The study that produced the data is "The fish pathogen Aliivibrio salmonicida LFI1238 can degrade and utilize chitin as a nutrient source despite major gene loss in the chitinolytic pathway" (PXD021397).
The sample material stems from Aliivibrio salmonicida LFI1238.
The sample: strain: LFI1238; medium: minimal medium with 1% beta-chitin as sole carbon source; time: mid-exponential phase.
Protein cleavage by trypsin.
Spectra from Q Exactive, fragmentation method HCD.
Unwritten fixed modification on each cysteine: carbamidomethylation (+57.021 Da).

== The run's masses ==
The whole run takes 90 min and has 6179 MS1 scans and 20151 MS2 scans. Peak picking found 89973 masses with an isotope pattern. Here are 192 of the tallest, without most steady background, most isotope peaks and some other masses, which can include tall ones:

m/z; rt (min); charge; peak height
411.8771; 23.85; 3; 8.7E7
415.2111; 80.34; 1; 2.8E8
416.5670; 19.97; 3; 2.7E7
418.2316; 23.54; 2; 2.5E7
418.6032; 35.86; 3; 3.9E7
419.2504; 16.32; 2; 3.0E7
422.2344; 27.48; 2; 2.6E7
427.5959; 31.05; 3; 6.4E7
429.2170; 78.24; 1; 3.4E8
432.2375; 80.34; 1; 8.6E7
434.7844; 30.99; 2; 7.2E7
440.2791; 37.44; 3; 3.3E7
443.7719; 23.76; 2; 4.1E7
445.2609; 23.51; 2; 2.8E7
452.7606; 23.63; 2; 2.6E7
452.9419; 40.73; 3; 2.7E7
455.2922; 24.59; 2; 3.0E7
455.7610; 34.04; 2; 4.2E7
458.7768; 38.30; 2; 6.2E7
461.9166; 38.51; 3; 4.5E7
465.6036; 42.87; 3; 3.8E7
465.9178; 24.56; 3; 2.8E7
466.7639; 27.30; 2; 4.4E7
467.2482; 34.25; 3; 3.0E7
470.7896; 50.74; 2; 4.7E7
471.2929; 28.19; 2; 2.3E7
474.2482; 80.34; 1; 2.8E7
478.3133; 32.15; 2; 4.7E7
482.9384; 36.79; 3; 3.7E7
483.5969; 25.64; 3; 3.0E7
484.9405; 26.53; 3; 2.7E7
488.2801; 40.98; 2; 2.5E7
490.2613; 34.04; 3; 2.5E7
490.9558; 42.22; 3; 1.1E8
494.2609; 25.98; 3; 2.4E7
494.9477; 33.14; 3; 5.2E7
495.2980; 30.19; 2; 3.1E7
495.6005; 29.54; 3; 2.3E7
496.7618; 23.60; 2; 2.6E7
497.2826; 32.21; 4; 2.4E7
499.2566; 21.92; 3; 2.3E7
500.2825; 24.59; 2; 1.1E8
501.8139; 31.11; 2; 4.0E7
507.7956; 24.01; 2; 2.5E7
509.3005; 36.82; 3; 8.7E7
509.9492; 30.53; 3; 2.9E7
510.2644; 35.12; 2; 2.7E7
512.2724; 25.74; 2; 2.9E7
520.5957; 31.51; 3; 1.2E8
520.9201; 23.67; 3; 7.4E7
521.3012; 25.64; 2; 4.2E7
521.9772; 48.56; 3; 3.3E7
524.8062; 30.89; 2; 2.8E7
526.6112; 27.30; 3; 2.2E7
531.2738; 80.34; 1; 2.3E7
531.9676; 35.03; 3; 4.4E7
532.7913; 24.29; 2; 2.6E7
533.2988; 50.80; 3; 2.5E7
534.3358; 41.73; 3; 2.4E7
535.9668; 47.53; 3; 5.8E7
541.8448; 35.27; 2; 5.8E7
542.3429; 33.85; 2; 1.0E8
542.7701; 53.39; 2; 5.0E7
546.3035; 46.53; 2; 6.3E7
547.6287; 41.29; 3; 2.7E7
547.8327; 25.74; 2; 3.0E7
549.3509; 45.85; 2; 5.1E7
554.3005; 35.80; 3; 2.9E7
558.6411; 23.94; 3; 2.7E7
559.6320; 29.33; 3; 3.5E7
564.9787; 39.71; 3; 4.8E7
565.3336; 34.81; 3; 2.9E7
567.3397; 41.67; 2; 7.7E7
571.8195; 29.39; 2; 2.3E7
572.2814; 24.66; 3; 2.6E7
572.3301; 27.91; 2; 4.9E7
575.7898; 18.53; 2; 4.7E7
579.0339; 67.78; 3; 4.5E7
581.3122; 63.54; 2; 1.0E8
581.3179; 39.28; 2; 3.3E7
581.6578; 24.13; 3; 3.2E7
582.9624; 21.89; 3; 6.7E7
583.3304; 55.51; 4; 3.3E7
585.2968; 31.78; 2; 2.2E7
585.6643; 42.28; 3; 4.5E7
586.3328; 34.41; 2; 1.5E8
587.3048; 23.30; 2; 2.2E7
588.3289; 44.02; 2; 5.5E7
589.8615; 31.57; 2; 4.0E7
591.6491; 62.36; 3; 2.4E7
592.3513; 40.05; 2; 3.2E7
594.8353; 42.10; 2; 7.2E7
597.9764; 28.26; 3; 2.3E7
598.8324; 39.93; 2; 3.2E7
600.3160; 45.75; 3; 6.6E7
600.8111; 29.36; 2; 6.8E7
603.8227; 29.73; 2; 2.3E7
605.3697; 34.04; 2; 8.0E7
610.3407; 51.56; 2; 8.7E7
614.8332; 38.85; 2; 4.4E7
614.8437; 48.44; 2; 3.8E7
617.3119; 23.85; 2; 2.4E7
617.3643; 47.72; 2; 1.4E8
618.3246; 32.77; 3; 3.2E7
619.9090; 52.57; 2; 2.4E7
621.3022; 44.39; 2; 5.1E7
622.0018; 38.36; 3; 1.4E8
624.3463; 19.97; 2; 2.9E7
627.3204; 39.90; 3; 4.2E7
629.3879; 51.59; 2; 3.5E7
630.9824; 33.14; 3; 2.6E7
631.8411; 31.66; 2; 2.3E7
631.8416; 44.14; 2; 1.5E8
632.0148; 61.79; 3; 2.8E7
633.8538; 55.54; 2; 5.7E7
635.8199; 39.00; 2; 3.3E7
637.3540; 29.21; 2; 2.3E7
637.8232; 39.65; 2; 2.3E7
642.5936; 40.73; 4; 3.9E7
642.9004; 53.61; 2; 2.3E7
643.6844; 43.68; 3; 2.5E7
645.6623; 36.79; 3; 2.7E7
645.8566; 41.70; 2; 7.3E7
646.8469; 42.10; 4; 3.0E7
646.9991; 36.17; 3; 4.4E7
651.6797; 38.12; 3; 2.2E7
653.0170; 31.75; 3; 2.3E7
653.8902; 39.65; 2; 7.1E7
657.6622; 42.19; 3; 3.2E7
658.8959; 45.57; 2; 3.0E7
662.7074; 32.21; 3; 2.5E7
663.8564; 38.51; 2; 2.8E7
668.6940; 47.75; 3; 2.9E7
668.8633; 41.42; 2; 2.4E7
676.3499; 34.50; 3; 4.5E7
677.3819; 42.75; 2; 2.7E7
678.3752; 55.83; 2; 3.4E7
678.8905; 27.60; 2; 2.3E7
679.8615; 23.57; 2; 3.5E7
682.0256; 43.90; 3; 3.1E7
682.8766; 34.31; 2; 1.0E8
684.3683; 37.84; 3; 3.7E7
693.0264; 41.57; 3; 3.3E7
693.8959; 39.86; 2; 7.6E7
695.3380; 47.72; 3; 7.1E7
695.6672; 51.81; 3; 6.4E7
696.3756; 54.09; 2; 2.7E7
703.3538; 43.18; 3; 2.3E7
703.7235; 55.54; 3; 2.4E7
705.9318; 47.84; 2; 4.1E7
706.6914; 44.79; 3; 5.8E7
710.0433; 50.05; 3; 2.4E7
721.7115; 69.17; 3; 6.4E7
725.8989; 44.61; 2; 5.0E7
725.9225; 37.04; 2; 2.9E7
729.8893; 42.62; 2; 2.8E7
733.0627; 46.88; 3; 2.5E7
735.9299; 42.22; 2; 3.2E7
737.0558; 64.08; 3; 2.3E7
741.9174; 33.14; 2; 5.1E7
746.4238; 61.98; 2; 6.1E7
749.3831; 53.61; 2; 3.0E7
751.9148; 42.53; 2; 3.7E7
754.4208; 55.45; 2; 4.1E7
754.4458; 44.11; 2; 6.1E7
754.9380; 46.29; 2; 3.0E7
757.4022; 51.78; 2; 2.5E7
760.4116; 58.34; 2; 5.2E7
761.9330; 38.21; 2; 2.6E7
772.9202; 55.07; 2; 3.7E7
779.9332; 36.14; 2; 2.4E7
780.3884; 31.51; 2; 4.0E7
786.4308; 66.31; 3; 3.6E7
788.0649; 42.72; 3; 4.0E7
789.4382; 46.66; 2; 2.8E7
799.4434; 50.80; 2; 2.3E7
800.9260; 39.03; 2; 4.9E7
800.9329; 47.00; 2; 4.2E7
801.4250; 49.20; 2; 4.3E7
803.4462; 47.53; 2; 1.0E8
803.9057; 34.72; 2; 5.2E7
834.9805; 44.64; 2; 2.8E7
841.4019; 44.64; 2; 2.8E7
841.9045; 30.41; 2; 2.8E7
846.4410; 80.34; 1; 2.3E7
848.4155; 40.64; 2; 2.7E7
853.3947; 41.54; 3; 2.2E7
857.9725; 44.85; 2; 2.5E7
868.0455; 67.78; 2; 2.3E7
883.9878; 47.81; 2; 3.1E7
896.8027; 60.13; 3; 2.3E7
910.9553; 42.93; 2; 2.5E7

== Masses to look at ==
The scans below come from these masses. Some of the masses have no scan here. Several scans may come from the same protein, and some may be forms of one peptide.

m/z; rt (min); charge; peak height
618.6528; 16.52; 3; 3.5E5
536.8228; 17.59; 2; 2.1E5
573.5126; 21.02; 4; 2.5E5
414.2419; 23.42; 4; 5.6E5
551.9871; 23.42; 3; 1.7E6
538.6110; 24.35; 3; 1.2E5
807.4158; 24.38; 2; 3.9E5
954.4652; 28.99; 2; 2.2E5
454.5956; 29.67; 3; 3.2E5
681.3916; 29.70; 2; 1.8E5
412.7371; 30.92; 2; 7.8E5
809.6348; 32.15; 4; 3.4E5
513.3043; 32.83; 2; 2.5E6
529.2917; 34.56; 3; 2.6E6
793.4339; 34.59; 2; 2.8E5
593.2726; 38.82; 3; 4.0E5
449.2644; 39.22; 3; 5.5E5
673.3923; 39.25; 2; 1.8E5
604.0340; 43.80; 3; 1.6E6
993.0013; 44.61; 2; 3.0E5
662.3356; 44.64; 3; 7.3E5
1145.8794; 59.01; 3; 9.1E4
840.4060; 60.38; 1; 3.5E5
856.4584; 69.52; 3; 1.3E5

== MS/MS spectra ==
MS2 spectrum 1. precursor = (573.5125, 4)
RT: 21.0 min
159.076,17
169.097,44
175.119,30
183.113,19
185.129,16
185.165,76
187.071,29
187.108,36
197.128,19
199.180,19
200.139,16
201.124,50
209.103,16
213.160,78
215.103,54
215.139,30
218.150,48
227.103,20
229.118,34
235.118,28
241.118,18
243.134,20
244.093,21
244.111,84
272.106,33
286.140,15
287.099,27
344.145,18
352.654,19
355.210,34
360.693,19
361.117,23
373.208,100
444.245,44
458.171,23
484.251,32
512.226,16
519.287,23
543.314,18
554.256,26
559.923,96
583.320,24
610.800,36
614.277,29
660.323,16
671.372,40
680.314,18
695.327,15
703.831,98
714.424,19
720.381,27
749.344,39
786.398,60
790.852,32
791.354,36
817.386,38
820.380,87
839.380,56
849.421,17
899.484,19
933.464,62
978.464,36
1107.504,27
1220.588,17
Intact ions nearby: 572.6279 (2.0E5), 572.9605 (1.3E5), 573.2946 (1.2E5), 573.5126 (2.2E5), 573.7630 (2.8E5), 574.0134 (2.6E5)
Fragment annotation: -
Candidate: no peptide assigned
Seems to contain ions of: NKDM[+15.9949]AQLLDGAVAPEK, 3+, precursor 572.63. Ions: y3 at 373.21 | y4 at 444.25 | y5 at 543.31 | y7 at 671.37 | y8 at 786.40 | b7 at 817.39 | y9 at 899.48

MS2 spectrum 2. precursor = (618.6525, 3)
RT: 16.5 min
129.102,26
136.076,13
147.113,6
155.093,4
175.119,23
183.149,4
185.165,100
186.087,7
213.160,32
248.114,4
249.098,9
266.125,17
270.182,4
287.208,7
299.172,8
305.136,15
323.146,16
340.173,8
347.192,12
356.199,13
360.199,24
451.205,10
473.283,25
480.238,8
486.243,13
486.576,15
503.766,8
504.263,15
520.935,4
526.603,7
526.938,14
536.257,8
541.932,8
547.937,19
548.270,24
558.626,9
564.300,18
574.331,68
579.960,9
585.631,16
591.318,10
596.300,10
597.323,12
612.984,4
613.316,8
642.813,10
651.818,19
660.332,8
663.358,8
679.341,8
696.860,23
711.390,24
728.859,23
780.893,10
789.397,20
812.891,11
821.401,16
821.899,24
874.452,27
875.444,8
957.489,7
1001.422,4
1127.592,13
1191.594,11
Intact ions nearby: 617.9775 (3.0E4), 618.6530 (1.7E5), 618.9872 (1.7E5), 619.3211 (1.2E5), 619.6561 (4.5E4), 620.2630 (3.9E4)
Fragment annotation: y1 +R at 175.12 | y3 +GQ at 360.20 | y4 +L at 473.28 | y5 +T at 574.33 | y6 +H at 711.39 | y6^2 at 356.20 | y7 +Y at 874.45 | y10 +GLM[+15.9949] at 1191.59 | y10^2 at 596.30 | y11^2 +Q at 660.33 | y12^2 +H at 728.86 | y14^2 +GQ at 821.40 | y14^3 at 547.94 | y15^3 +I at 585.63 | b2 +VI at 213.16 | b3 +G at 270.18 | b6 +QHQ at 663.36 | y6-H2O^2 at 347.19 | y8-CH4SO at 957.49 | y10-CH4SO at 1127.59 | y10-CH4SO^2 at 564.30 | y11-NH3^2 at 651.82 | y12-CH4SO^2 at 696.86 | y14-CH4SO^2 at 789.40 | y14-NH3^2 at 812.89 | a2 at 185.17 | parent-CH4SO^3 at 597.32 | parent-NH3^3 at 612.98 | internal GQ at 186.09 | internal QH at 266.13 | internal IGQ at 299.17 | internal GQH at 323.15 | internal GQHQ at 451.21 | imm(Y) at 136.08 | y14^3 M+1 at 548.27 | parent-NH3^3 M+1 at 613.32 | y14^2 M+1 at 821.90
Candidate: VIGQHQGLM[+15.9949]YHTLGQR
Probability correct: 0.99

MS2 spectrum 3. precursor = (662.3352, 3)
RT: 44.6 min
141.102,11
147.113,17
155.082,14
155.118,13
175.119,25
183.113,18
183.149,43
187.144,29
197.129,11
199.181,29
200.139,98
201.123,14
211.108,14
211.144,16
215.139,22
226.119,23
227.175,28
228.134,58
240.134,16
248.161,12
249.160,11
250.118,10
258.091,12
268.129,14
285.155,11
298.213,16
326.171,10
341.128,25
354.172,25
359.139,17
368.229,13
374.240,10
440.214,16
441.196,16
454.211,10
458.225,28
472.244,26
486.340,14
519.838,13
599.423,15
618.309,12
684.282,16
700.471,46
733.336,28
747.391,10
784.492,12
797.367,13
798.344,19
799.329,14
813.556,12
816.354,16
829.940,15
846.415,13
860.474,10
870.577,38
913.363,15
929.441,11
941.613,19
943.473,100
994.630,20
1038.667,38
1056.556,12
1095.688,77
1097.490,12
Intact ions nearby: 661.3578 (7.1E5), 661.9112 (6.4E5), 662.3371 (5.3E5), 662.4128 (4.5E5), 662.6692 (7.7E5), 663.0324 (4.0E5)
Fragment annotation: y1 +K at 147.11 | y3 +NI at 374.24 | y5 +DE at 618.31 | y6 +D at 733.34 | y7 +I at 846.42 | y8 +P at 943.47 | y8^2 at 472.24 | y9 +I at 1056.56 | b4 at 458.23 | b7 +PCT at 816.35 | b8 +I at 929.44 | b4-H2O at 440.21 | b4-NH3 at 441.20 | b7-H2O at 798.34 | b7-NH3 at 799.33 | internal DIP at 326.17 | internal PCT-H2O at 341.13 | internal PCT at 359.14 | internal PIDDEN at 684.28
Candidate: QTDIPCTIIPIDDENIK
Probability correct: 0.99
Probably co-isolated: NIGPAGLTIVIVR, 2+, precursor 661.91. Ions: y1 at 175.12 | b2 at 228.13 | b3 at 285.16 | y4 at 486.34 | y5 at 599.42 | y6 at 700.47 | y7 at 813.56 | y8 at 870.58 | y9 at 941.61 | y10 at 1038.67 | y11 at 1095.69

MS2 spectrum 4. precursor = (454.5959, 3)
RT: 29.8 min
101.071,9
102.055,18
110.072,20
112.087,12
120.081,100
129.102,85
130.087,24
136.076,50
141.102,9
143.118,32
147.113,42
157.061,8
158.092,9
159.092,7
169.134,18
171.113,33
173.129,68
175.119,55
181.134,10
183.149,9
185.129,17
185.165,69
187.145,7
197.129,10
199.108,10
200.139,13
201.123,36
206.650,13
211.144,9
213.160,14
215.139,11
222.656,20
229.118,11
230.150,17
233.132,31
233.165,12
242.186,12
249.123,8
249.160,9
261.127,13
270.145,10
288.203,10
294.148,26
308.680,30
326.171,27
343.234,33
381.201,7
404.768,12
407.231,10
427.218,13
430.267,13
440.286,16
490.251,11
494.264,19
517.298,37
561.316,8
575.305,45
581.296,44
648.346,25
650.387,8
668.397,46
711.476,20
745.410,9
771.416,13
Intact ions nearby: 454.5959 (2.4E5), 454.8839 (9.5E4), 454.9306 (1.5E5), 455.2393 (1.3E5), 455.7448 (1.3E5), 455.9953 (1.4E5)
Fragment annotation: y1 +K at 147.11 | y2 +M[+15.9949] at 294.15 | y3 +L at 407.23 | y4 +S at 494.26 | y5 +S at 581.30 | b2 +KL at 242.19 | b3 +T at 343.23 | b4 +P at 440.29 | b6 +LD at 668.40 | y1-H2O at 129.10 | y1-NH3 at 130.09 | y2-CH4SO at 230.15 | y4-CH4SO at 430.27 | y5-CH4SO at 517.30 | y7-CH4SO at 745.41 | b6-H2O at 650.39
Candidate: KLTPLDISSLM[+15.9949]K
Probability correct: 0.99

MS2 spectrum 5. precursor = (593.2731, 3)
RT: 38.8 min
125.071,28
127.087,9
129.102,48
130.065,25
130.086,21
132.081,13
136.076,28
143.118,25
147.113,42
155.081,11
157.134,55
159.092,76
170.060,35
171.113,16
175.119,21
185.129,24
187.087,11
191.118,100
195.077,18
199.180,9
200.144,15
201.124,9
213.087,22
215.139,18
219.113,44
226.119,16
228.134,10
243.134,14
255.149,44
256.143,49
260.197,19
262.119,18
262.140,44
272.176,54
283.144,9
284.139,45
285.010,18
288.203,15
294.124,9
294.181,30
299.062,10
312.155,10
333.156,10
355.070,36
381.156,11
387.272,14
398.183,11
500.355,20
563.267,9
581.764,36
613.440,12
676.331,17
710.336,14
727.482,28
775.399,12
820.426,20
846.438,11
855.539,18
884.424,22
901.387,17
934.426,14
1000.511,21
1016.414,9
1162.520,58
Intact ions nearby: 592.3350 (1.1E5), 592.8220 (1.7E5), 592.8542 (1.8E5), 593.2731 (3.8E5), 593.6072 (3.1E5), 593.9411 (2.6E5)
Fragment annotation: y1 +K at 147.11 | y2 +D at 262.14 | y5 +SVD at 563.27 | y6 +F at 710.34 | y8 +SH at 934.43 | y10 +PM at 1162.52 | y10^2 at 581.76 | b2 +AF at 219.11 | b3 +N at 333.16 | y1-H2O at 129.10 | y1-NH3 at 130.09 | a2 at 191.12 | internal NPW at 398.18 | imm(W) at 159.09
Candidate: AFNPWPMSHFSVDDK
Probability correct: 0.99
Probably co-isolated: ETVQNLLVLR, 2+, precursor 592.85. Ions: y1 at 175.12 | y2 at 288.20 | y3 at 387.27 | y4 at 500.36 | y5 at 613.44 | y6 at 727.48 | y7 at 855.54

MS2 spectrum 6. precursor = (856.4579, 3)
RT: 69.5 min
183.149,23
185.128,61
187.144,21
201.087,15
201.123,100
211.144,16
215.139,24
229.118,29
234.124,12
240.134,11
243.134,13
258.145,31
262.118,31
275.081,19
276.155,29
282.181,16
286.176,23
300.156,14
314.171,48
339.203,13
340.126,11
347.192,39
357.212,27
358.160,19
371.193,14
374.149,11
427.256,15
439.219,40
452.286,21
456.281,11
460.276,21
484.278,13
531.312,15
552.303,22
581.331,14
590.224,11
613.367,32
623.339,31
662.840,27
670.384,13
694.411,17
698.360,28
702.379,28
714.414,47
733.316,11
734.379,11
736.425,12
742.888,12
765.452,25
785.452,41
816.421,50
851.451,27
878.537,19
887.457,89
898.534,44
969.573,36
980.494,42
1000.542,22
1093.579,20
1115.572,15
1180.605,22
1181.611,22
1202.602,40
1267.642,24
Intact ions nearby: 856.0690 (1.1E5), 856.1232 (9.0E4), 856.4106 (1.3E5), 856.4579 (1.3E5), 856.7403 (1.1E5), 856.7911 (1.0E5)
Fragment annotation: y2 +EK at 276.16 | y3 +A at 347.19 | y4 +L at 460.28 | y5 +A at 531.31 | y7 +GN at 702.38 | y8 +N at 816.42 | y9 +A at 887.46 | y10 +I at 1000.54 | y11 +D at 1115.57 | y12 +S at 1202.60 | b2 +LA at 185.13 | b3 +E at 314.17 | b4 +L at 427.26 | b5 +G at 484.28 | b6 +P at 581.33 | b7 +I at 694.41 | b8 +A at 765.45 | b9 +L at 878.54 | y2-H2O at 258.15 | a3 at 286.18 | a5 at 456.28 | internal PIA at 282.18 | internal ELG at 300.16 | internal GPIA at 339.20 | internal AELG at 371.19 | internal VNC at 374.15
Candidate: LAELGPIALVNCLSDIANGNALAEK via the M+1 peak
Probability correct: 0.95

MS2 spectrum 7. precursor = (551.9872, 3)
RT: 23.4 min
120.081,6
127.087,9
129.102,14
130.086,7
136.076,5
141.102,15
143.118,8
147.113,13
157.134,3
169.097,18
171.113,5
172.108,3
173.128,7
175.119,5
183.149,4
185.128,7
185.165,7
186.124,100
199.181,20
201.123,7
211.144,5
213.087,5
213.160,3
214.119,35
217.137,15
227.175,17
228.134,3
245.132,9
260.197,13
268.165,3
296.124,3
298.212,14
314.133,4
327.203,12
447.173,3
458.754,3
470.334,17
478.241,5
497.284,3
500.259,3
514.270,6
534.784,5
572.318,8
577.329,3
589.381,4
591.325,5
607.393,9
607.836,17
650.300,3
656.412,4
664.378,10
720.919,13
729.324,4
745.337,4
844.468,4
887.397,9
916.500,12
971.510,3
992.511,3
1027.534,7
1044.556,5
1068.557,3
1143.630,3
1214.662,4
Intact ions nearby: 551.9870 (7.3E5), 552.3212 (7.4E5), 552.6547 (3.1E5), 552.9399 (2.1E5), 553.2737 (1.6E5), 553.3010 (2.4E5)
Fragment annotation: y1 +K at 147.11 | y2 +L at 260.20 | y4 +PL at 470.33 | y5 +H at 607.39 | y8 +GHD at 916.50 | y8^2 at 458.75 | y9 +Q at 1044.56 | y10 +V at 1143.63 | y10^2 at 572.32 | y11 +A at 1214.66 | y11^2 at 607.84 | y12^2 +I at 664.38 | y13^2 +L at 720.92 | b2 +NV at 214.12 | b3 +L at 327.20 | y1-H2O at 129.10 | y1-NH3 at 130.09 | y9-NH3 at 1027.53 | y9-NH3^2 at 514.27 | a2 at 186.12 | internal AV-CO at 143.12 | internal IA-CO at 157.13 | internal AV at 171.11 | internal PL-CO at 183.15 | internal IA at 185.13 | internal VL-CO at 185.17 | internal LI-CO at 199.18 | internal PL at 211.14 | internal VL at 213.16 | internal LI at 227.18 | internal VQ at 228.13 | internal LIA at 298.21 | internal GHDH at 447.17
Candidate: NVLIAVQGHDHPLLK
Probability correct: 0.99

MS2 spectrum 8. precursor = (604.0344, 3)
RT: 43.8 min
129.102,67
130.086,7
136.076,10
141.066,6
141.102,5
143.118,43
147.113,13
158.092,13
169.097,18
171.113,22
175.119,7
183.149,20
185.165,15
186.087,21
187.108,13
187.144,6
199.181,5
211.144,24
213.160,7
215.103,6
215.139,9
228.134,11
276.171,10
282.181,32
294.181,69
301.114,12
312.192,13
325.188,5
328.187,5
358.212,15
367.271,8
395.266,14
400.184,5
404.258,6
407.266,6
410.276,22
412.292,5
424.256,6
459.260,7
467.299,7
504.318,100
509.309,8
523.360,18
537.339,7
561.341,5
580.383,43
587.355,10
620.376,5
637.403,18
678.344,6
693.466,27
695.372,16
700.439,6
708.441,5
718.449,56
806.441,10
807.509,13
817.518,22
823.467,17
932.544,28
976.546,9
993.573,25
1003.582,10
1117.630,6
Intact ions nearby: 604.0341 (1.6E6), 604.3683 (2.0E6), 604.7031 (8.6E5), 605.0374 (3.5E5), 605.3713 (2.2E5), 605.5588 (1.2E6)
Fragment annotation: y1 +K at 147.11 | y2 +F at 294.18 | y3 +I at 407.27 | y4 +P at 504.32 | y6 +IT at 718.45 | y7 +V at 817.52 | y8 +D at 932.54 | y9 +A at 1003.58 | y10 +N at 1117.63 | b2 +AV at 171.11 | b5 +KPA at 467.30 | b6 +L at 580.38 | b7 +L at 693.47 | b8 +N at 807.51 | b8^2 at 404.26 | b10 +AD at 993.57 | y1-H2O at 129.10 | y1-NH3 at 130.09 | y2-H2O at 276.17 | y5-H2O at 587.36 | y6-H2O at 700.44 | b3-NH3 at 282.18 | b3-H2O^2 at 141.10 | b10-NH3 at 976.55 | a2 at 143.12 | internal NA-CO at 158.09 | internal PA at 169.10 | internal PI-CO at 183.15 | internal VI-CO at 185.17 | internal NA at 186.09 | internal DV-CO at 187.11 | internal IT-CO at 187.14 | internal PI at 211.14 | internal VI at 213.16 | internal DV at 215.10 | internal IT at 215.14 | internal LN at 228.13 | internal NAD at 301.11 | internal ITP at 312.19 | internal DVI at 328.19 | internal PIF at 358.21 | internal PALL at 395.27 | internal NADV at 400.18 | internal KPAL at 410.28 | internal TPIF at 459.26 | internal PALLN at 509.31
Candidate: AVKPALLNADVITPIFK
Probability correct: 0.99

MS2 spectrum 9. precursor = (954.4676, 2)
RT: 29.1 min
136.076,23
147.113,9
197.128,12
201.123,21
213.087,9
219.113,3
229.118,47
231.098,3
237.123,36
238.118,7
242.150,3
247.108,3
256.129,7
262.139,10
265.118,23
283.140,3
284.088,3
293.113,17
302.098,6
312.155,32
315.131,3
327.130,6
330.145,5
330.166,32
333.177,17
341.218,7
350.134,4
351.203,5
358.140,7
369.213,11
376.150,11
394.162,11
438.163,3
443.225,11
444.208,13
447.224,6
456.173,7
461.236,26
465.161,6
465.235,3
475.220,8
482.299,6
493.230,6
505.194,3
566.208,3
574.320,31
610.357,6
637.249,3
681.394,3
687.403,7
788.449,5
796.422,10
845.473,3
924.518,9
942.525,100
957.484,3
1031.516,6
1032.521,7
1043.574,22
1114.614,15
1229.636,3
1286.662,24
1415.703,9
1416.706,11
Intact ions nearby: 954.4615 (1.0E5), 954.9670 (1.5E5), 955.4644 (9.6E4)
Fragment annotation: y1 +K at 147.11 | y2 +D at 262.14 | y3 +A at 333.18 | y4 +Q at 461.24 | y5 +I at 574.32 | y6 +I at 687.40 | y7 +T at 788.45 | y8 +G at 845.47 | y9 +P at 942.53 | y10 +T at 1043.57 | y11 +A at 1114.61 | y12 +D at 1229.64 | y13 +G at 1286.66 | y14 +E at 1415.70 | b2 +VE at 229.12 | b3 +T at 330.17 | b4 +Y at 493.23 | y4-H2O at 443.23 | y4-NH3 at 444.21 | y9-H2O at 924.52 | b3-H2O at 312.16 | b4-H2O at 475.22 | a2 at 201.12 | a4 at 465.24 | internal ET-H2O at 213.09 | internal ET at 231.10 | internal TY-CO at 237.12 | internal TPG-H2O at 238.12 | internal IQ at 242.15 | internal TY-H2O at 247.11 | internal TPG at 256.13 | internal TY at 265.12 | internal EGD-H2O at 284.09 | internal YE at 293.11 | internal EGD at 302.10 | internal QAD at 315.13 | internal YEG at 350.13 | internal PGTI at 369.21 | internal ETY-H2O at 376.15 | internal ETY at 394.16 | internal YEGD at 465.16 | internal PGTII at 482.30 | internal PGTIIQ at 610.36 | imm(Y) at 136.08 | y14 M+1 at 1416.71
Candidate: VETYEGDATPGTIIQADK
Probability correct: 0.99

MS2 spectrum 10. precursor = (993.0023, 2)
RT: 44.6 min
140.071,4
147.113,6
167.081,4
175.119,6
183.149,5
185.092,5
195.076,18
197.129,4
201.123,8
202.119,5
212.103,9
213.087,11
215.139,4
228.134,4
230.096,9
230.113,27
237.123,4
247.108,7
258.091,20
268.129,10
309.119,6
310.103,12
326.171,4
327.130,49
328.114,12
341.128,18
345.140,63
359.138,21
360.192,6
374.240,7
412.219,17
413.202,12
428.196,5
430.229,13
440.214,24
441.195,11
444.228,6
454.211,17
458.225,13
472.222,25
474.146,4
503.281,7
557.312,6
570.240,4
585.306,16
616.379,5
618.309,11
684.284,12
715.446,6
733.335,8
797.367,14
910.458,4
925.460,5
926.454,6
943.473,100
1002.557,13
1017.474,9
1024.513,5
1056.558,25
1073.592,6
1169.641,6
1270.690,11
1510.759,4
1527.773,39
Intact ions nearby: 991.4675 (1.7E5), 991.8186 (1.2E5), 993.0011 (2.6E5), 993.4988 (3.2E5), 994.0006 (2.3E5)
Same neutral mass as scan 3, in a different charge state and at about the same time. Shared peaks include that scan's b4, y1, y3, y5, y6, y8 and y9.
Fragment annotation: y1 +K at 147.11 | y3 +NI at 374.24 | y4 +E at 503.28 | y5 +D at 618.31 | y6 +D at 733.34 | y8 +PI at 943.47 | y9 +I at 1056.56 | y10 +I at 1169.64 | y11 +T at 1270.69 | y13 +PC at 1527.77 | b2 +QT at 230.11 | b3 +D at 345.14 | b4 +I at 458.23 | y8-H2O at 925.46 | y8-NH3 at 926.45 | b2-H2O at 212.10 | b2-NH3 at 213.09 | b3-H2O at 327.13 | b3-NH3 at 328.11 | b4-H2O at 440.21 | b4-NH3 at 441.20 | b9-H2O at 1024.51 | a2 at 202.12 | a4 at 430.23 | internal TI-H2O at 197.13 | internal TI at 215.14 | internal NI at 228.13 | internal PC-CO at 230.10 | internal PC at 258.09 | internal DIP at 326.17 | internal PCT-H2O at 341.13 | internal PCT at 359.14 | internal IPCT at 472.22 | internal DDEN at 474.15 | internal PIDDE at 570.24 | internal PCTII at 585.31 | internal PIDDEN at 684.28
Candidate: QTDIPCTIIPIDDENIK
Probability correct: 0.99

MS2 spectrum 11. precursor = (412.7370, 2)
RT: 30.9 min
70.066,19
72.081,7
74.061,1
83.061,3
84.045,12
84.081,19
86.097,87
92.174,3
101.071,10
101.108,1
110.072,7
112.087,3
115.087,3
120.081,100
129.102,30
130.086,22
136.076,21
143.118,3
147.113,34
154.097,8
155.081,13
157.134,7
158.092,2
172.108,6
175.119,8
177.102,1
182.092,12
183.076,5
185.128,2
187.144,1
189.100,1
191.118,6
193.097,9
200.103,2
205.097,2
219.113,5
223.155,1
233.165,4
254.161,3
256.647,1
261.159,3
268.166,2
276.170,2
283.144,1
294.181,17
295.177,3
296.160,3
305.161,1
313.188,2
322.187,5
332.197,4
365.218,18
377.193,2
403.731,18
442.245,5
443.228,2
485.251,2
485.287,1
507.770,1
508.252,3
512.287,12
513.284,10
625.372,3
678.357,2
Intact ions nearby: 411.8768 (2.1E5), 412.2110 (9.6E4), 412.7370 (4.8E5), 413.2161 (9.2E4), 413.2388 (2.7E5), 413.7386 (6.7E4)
Fragment annotation: y1 +K at 147.11 | y2 +F at 294.18 | y3 +A at 365.22 | y4 +F at 512.29 | y4^2 at 256.65 | y5 +L at 625.37 | b2 +QA at 200.10 | b3 +L at 313.19 | b6 +FAF at 678.36 | y1-H2O at 129.10 | y1-NH3 at 130.09 | y2-H2O at 276.17 | b2-H2O at 182.09 | b2-NH3 at 183.08 | b3-H2O at 295.18 | b3-NH3 at 296.16 | b4-H2O at 442.25 | b4-NH3 at 443.23 | b5-H2O at 513.28 | a1 at 101.07 | a2 at 172.11 | parent-H2O^2 at 403.73 | internal AL-CO at 157.13 | internal AL at 185.13 | internal FA-CO at 191.12 | internal FA at 219.11 | internal LF-CO at 233.17 | internal LF at 261.16 | internal ALF at 332.20 | imm(Q-NH3) at 84.05 | imm(K-NH3) at 84.08 | imm(L/I) at 86.10 | imm(K) at 101.11 | imm(F) at 120.08
Candidate: QALFAFK
Probability correct: 0.99

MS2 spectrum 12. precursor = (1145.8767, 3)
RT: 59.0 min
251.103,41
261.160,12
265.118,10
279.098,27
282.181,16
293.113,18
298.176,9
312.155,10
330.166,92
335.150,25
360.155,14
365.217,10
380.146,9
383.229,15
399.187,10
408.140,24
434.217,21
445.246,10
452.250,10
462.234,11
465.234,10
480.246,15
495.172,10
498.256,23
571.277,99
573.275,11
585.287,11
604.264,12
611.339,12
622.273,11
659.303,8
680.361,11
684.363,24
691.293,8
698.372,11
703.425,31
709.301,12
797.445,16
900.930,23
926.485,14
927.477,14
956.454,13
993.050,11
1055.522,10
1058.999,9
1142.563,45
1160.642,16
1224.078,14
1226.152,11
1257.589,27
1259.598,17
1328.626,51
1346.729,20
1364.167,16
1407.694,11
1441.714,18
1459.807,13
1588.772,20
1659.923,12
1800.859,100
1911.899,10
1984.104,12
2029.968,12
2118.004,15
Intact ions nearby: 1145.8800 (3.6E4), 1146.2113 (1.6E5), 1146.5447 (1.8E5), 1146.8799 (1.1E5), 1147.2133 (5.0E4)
Fragment annotation: y2 +CR at 335.15 | y3 +V at 434.22 | y4 +H at 571.28 | y5 +I at 684.36 | y6 +L at 797.45 | y7 +E at 926.49 | y8 +E at 1055.52 | y9 +S at 1142.56 | y10 +D at 1257.59 | y11 +A at 1328.63 | y12 +I at 1441.71 | y13 +F at 1588.77 | y15 +PD at 1800.86 | y15^2 at 900.93 | y17 +TQ at 2029.97 | y18^2 +S at 1059.00 | y24^2 at 1364.17 | y25^2 +S at 1407.69 | b3 +TLD at 330.17 | b5 +YE at 622.27 | b6 +S at 709.30 | y16-NH3 at 1911.90 | y16-NH3^2 at 956.45 | b3-H2O at 312.16 | b5-H2O at 604.26 | b6-H2O at 691.29 | internal DY-CO at 251.10 | internal FI at 261.16 | internal YE-CO at 265.12 | internal DY at 279.10 | internal PLA at 282.18 | internal YE at 293.11 | internal SPL at 298.18 | internal PDF at 360.16 | internal YES at 380.15 | internal PLAT at 383.23 | internal DYE at 408.14 | internal DYES at 495.17 | internal PLATD at 498.26 | internal PLATDL at 611.34 | internal PDFIAD at 659.30
Candidate: TLDYESPLATDLSTQPDFIADSEELIHVCR
Probability correct: 0.99

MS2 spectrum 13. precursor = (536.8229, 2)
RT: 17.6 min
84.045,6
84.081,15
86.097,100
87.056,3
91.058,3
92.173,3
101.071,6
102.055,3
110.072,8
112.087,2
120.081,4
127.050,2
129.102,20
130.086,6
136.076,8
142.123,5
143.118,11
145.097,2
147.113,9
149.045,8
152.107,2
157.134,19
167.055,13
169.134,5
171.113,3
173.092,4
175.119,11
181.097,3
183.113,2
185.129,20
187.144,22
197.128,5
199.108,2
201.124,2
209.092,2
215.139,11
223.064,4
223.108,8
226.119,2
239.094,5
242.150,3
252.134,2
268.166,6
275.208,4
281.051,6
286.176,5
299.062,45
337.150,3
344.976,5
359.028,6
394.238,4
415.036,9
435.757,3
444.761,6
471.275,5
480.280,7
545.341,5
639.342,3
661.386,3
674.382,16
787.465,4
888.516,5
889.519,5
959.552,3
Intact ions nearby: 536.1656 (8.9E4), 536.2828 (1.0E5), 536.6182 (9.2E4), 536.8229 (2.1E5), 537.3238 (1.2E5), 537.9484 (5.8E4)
Fragment annotation: y1 +R at 175.12 | y4 +ELK at 545.34 | y5 +E at 674.38 | y6 +I at 787.47 | y6^2 at 394.24 | y7 +T at 888.52 | y7^2 at 444.76 | y8 +A at 959.55 | y8^2 at 480.28 | b2 +IA at 185.13 | b3 +T at 286.18 | y7-H2O^2 at 435.76 | y8-H2O^2 at 471.28 | b3-H2O at 268.17 | a2 at 157.13 | internal AT-CO at 145.10 | internal AT at 173.09 | internal TI-CO at 187.14 | internal TI-H2O at 197.13 | internal TI at 215.14 | imm(E-H2O) at 84.05 | imm(K-NH3) at 84.08 | imm(L/I) at 86.10 | imm(E) at 102.06 | imm(R-NH3) at 112.09 | y7 M+1 at 889.52
Candidate: IATIEELKR
Probability correct: 0.99

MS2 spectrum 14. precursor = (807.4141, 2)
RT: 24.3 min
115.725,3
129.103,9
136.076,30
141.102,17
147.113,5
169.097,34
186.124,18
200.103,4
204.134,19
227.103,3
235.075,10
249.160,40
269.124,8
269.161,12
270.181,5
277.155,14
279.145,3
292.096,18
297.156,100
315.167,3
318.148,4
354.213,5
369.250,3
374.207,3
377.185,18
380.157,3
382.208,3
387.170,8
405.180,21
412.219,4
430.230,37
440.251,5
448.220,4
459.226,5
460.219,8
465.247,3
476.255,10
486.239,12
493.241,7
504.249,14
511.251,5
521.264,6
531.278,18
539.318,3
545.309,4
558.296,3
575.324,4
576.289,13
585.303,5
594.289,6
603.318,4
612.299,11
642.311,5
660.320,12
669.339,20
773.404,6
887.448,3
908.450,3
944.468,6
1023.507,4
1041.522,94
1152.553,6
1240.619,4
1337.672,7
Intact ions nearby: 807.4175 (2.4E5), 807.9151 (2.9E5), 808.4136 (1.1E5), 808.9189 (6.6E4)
Fragment annotation: y1 +K at 147.11 | y2 +G at 204.13 | y4 +PE at 430.23 | y5 +T at 531.28 | y6 +E at 660.32 | y7 +I at 773.40 | y8 +N at 887.45 | y9 +G at 944.47 | y10 +P at 1041.52 | y10^2 at 521.26 | y12 +AQ at 1240.62 | y13 +P at 1337.67 | y13^2 at 669.34 | b2 +YL at 277.16 | b3 +P at 374.21 | y1-H2O at 129.10 | y2-H2O at 186.12 | y3-H2O at 315.17 | y4-H2O at 412.22 | y6-H2O at 642.31 | y10-H2O at 1023.51 | y11-NH3 at 1152.55 | y11-H2O^2 at 576.29 | y12-NH3^2 at 612.30 | a2 at 249.16 | internal PA-CO at 141.10 | internal PA at 169.10 | internal AQ at 200.10 | internal PE at 227.10 | internal PGN at 269.12 | internal PAQ at 297.16 | internal PGNI at 382.21 | internal PGNIE at 511.25 | imm(Y) at 136.08
Candidate: YLPAQPGNIETPEGK
Probability correct: 0.99

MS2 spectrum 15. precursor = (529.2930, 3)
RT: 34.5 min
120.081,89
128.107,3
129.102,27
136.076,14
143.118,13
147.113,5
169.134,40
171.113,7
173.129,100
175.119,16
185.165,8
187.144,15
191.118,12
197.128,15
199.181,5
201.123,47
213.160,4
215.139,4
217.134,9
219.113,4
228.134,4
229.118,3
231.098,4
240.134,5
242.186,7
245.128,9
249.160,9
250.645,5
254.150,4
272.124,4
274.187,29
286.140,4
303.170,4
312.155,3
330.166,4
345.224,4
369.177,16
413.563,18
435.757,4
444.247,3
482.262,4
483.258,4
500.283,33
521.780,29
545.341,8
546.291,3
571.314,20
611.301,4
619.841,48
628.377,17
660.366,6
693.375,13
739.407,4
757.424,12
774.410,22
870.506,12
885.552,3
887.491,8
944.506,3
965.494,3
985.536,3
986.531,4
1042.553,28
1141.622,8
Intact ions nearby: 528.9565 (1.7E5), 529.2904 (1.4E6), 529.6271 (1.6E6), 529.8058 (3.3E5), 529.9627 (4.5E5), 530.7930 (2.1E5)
Fragment annotation: y1 +R at 175.12 | y2 +V at 274.19 | y4 +PE at 500.28 | y4^2 at 250.65 | y5 +K at 628.38 | y6 +E at 757.42 | y7 +L at 870.51 | y7^2 at 435.76 | y8 +D at 985.54 | y9 +G at 1042.55 | y9^2 at 521.78 | y10 +V at 1141.62 | y10^2 at 571.31 | y11^2 +P at 619.84 | y11^3 at 413.56 | y12^2 +F at 693.38 | b2 +SL at 201.12 | y4-NH3 at 483.26 | y6-H2O at 739.41 | a2 at 173.13 | internal PV-CO at 169.13 | internal PV at 197.13 | internal FP-CO at 217.13 | internal DL at 229.12 | internal FP at 245.13 | internal PVG at 254.15 | internal VGD at 272.12 | internal GDL at 286.14 | internal PVGD at 369.18 | internal PVGDL at 482.26 | internal PVGDLE at 611.30 | imm(F) at 120.08 | y8 M+1 at 986.53
Candidate: SLFPVGDLEKPEVR
Probability correct: 0.99
Probably co-isolated: GLINDSLGLR, 2+, precursor 529.30. Ions: b2 at 171.11 | y3 at 345.22 | y5 at 545.34 | y6 at 660.37 | y7 at 774.41 | y8 at 887.49

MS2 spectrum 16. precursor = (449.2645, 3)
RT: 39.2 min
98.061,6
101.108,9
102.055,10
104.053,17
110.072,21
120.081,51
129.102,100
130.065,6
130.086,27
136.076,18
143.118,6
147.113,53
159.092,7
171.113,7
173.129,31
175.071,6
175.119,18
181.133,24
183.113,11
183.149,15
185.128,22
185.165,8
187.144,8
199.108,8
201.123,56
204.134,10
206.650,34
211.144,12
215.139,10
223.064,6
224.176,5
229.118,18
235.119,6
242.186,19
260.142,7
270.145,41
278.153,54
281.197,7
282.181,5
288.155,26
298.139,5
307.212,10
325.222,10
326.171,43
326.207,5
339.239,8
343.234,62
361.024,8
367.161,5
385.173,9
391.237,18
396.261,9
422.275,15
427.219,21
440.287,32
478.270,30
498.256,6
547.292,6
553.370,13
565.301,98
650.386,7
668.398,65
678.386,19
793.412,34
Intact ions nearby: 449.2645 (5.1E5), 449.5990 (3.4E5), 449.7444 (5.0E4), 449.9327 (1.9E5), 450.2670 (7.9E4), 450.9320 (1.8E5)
Compared with scan 4, this peptide measures about 15.99 Da lighter. Shared peaks include scan 4's b2, b3, b4, b6 and y1. Moved by the same mass: scan 4's y2 to 278.15, y3 to 391.24, y4 to 478.27, y5 to 565.30.
Fragment annotation: y1 +K at 147.11 | y2 +M at 278.15 | y3 +L at 391.24 | y4 +S at 478.27 | y5 +S at 565.30 | y6 +I at 678.39 | y7 +D at 793.41 | b2 +KL at 242.19 | b3 +T at 343.23 | b4 +P at 440.29 | b5 +L at 553.37 | b6 +D at 668.40 | y1-H2O at 129.10 | y1-NH3 at 130.09 | y2-H2O at 260.14 | y5-H2O at 547.29 | b2-H2O at 224.18 | b3-H2O at 325.22 | b3-NH3 at 326.21 | b4-H2O at 422.28 | b6-H2O at 650.39 | a1 at 101.11 | internal TP-CO at 171.11 | internal IS-CO at 173.13 | internal SS at 175.07 | internal IS-H2O at 183.11 | internal PL-CO at 183.15 | internal LT-CO at 187.14 | internal TP at 199.11 | internal IS at 201.12 | internal PL at 211.14 | internal LT at 215.14 | internal LD at 229.12 | internal ISS-H2O at 270.15 | internal ISS at 288.16 | internal PLD at 326.17 | internal TPLD at 427.22 | imm(M) at 104.05
Candidate: KLTPLDISSLMK
Probability correct: 0.99

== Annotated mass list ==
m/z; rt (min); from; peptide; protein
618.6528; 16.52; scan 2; VIGQHQGLM[+15.9949]YHTLGQR; trmU
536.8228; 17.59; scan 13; IATIEELKR; VSAL_I2547
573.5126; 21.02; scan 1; unlabelled; -
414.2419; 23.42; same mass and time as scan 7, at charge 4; NVLIAVQGHDHPLLK; trmU
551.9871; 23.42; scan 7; NVLIAVQGHDHPLLK; trmU
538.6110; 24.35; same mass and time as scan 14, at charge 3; YLPAQPGNIETPEGK; trmU
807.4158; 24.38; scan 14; YLPAQPGNIETPEGK; trmU
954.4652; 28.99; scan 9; VETYEGDATPGTIIQADK; fmt
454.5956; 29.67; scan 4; KLTPLDISSLM[+15.9949]K; VSAL_I2547
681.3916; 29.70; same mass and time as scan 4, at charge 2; KLTPLDISSLM[+15.9949]K; VSAL_I2547
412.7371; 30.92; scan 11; QALFAFK; VSAL_I2547
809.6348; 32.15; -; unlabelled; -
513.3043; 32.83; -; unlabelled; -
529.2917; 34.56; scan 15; SLFPVGDLEKPEVR; trmU
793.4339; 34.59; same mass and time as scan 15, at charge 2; SLFPVGDLEKPEVR; trmU
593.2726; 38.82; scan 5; AFNPWPMSHFSVDDK; fmt
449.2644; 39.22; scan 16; KLTPLDISSLMK; VSAL_I2547
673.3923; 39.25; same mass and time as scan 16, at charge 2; KLTPLDISSLMK; VSAL_I2547
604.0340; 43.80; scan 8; AVKPALLNADVITPIFK; VSAL_I2547
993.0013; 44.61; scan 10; QTDIPCTIIPIDDENIK; trmU
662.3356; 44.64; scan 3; QTDIPCTIIPIDDENIK; trmU
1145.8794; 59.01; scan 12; TLDYESPLATDLSTQPDFIADSEELIHVCR; VSAL_I2547
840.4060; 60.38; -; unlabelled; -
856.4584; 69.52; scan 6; LAELGPIALVNCLSDIANGNALAEK via the M+1 peak; fmt

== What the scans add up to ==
- Scans 2, 3, 7, 10, 14 and 15: 5 peptides of tRNA-specific 2-thiouridylase MnmA (trmU, B6EIL2). These scans cover residues 174-187, 221-251, 279-293 and 324-340 of its 374 residues.
- Scans 4, 8, 11, 12, 13 and 16: 5 peptides of UPF0246 protein VSAL_I2547 (VSAL_I2547, B6EKX9). These scans cover residues 10-51, 78-84, 178-194 and 224-232 of its 259 residues.
- Scans 5, 6 and 9: 3 peptides of Methionyl-tRNA formyltransferase (fmt, B6EP20). These scans cover residues 178-202, 236-250 and 259-276 of its 321 residues.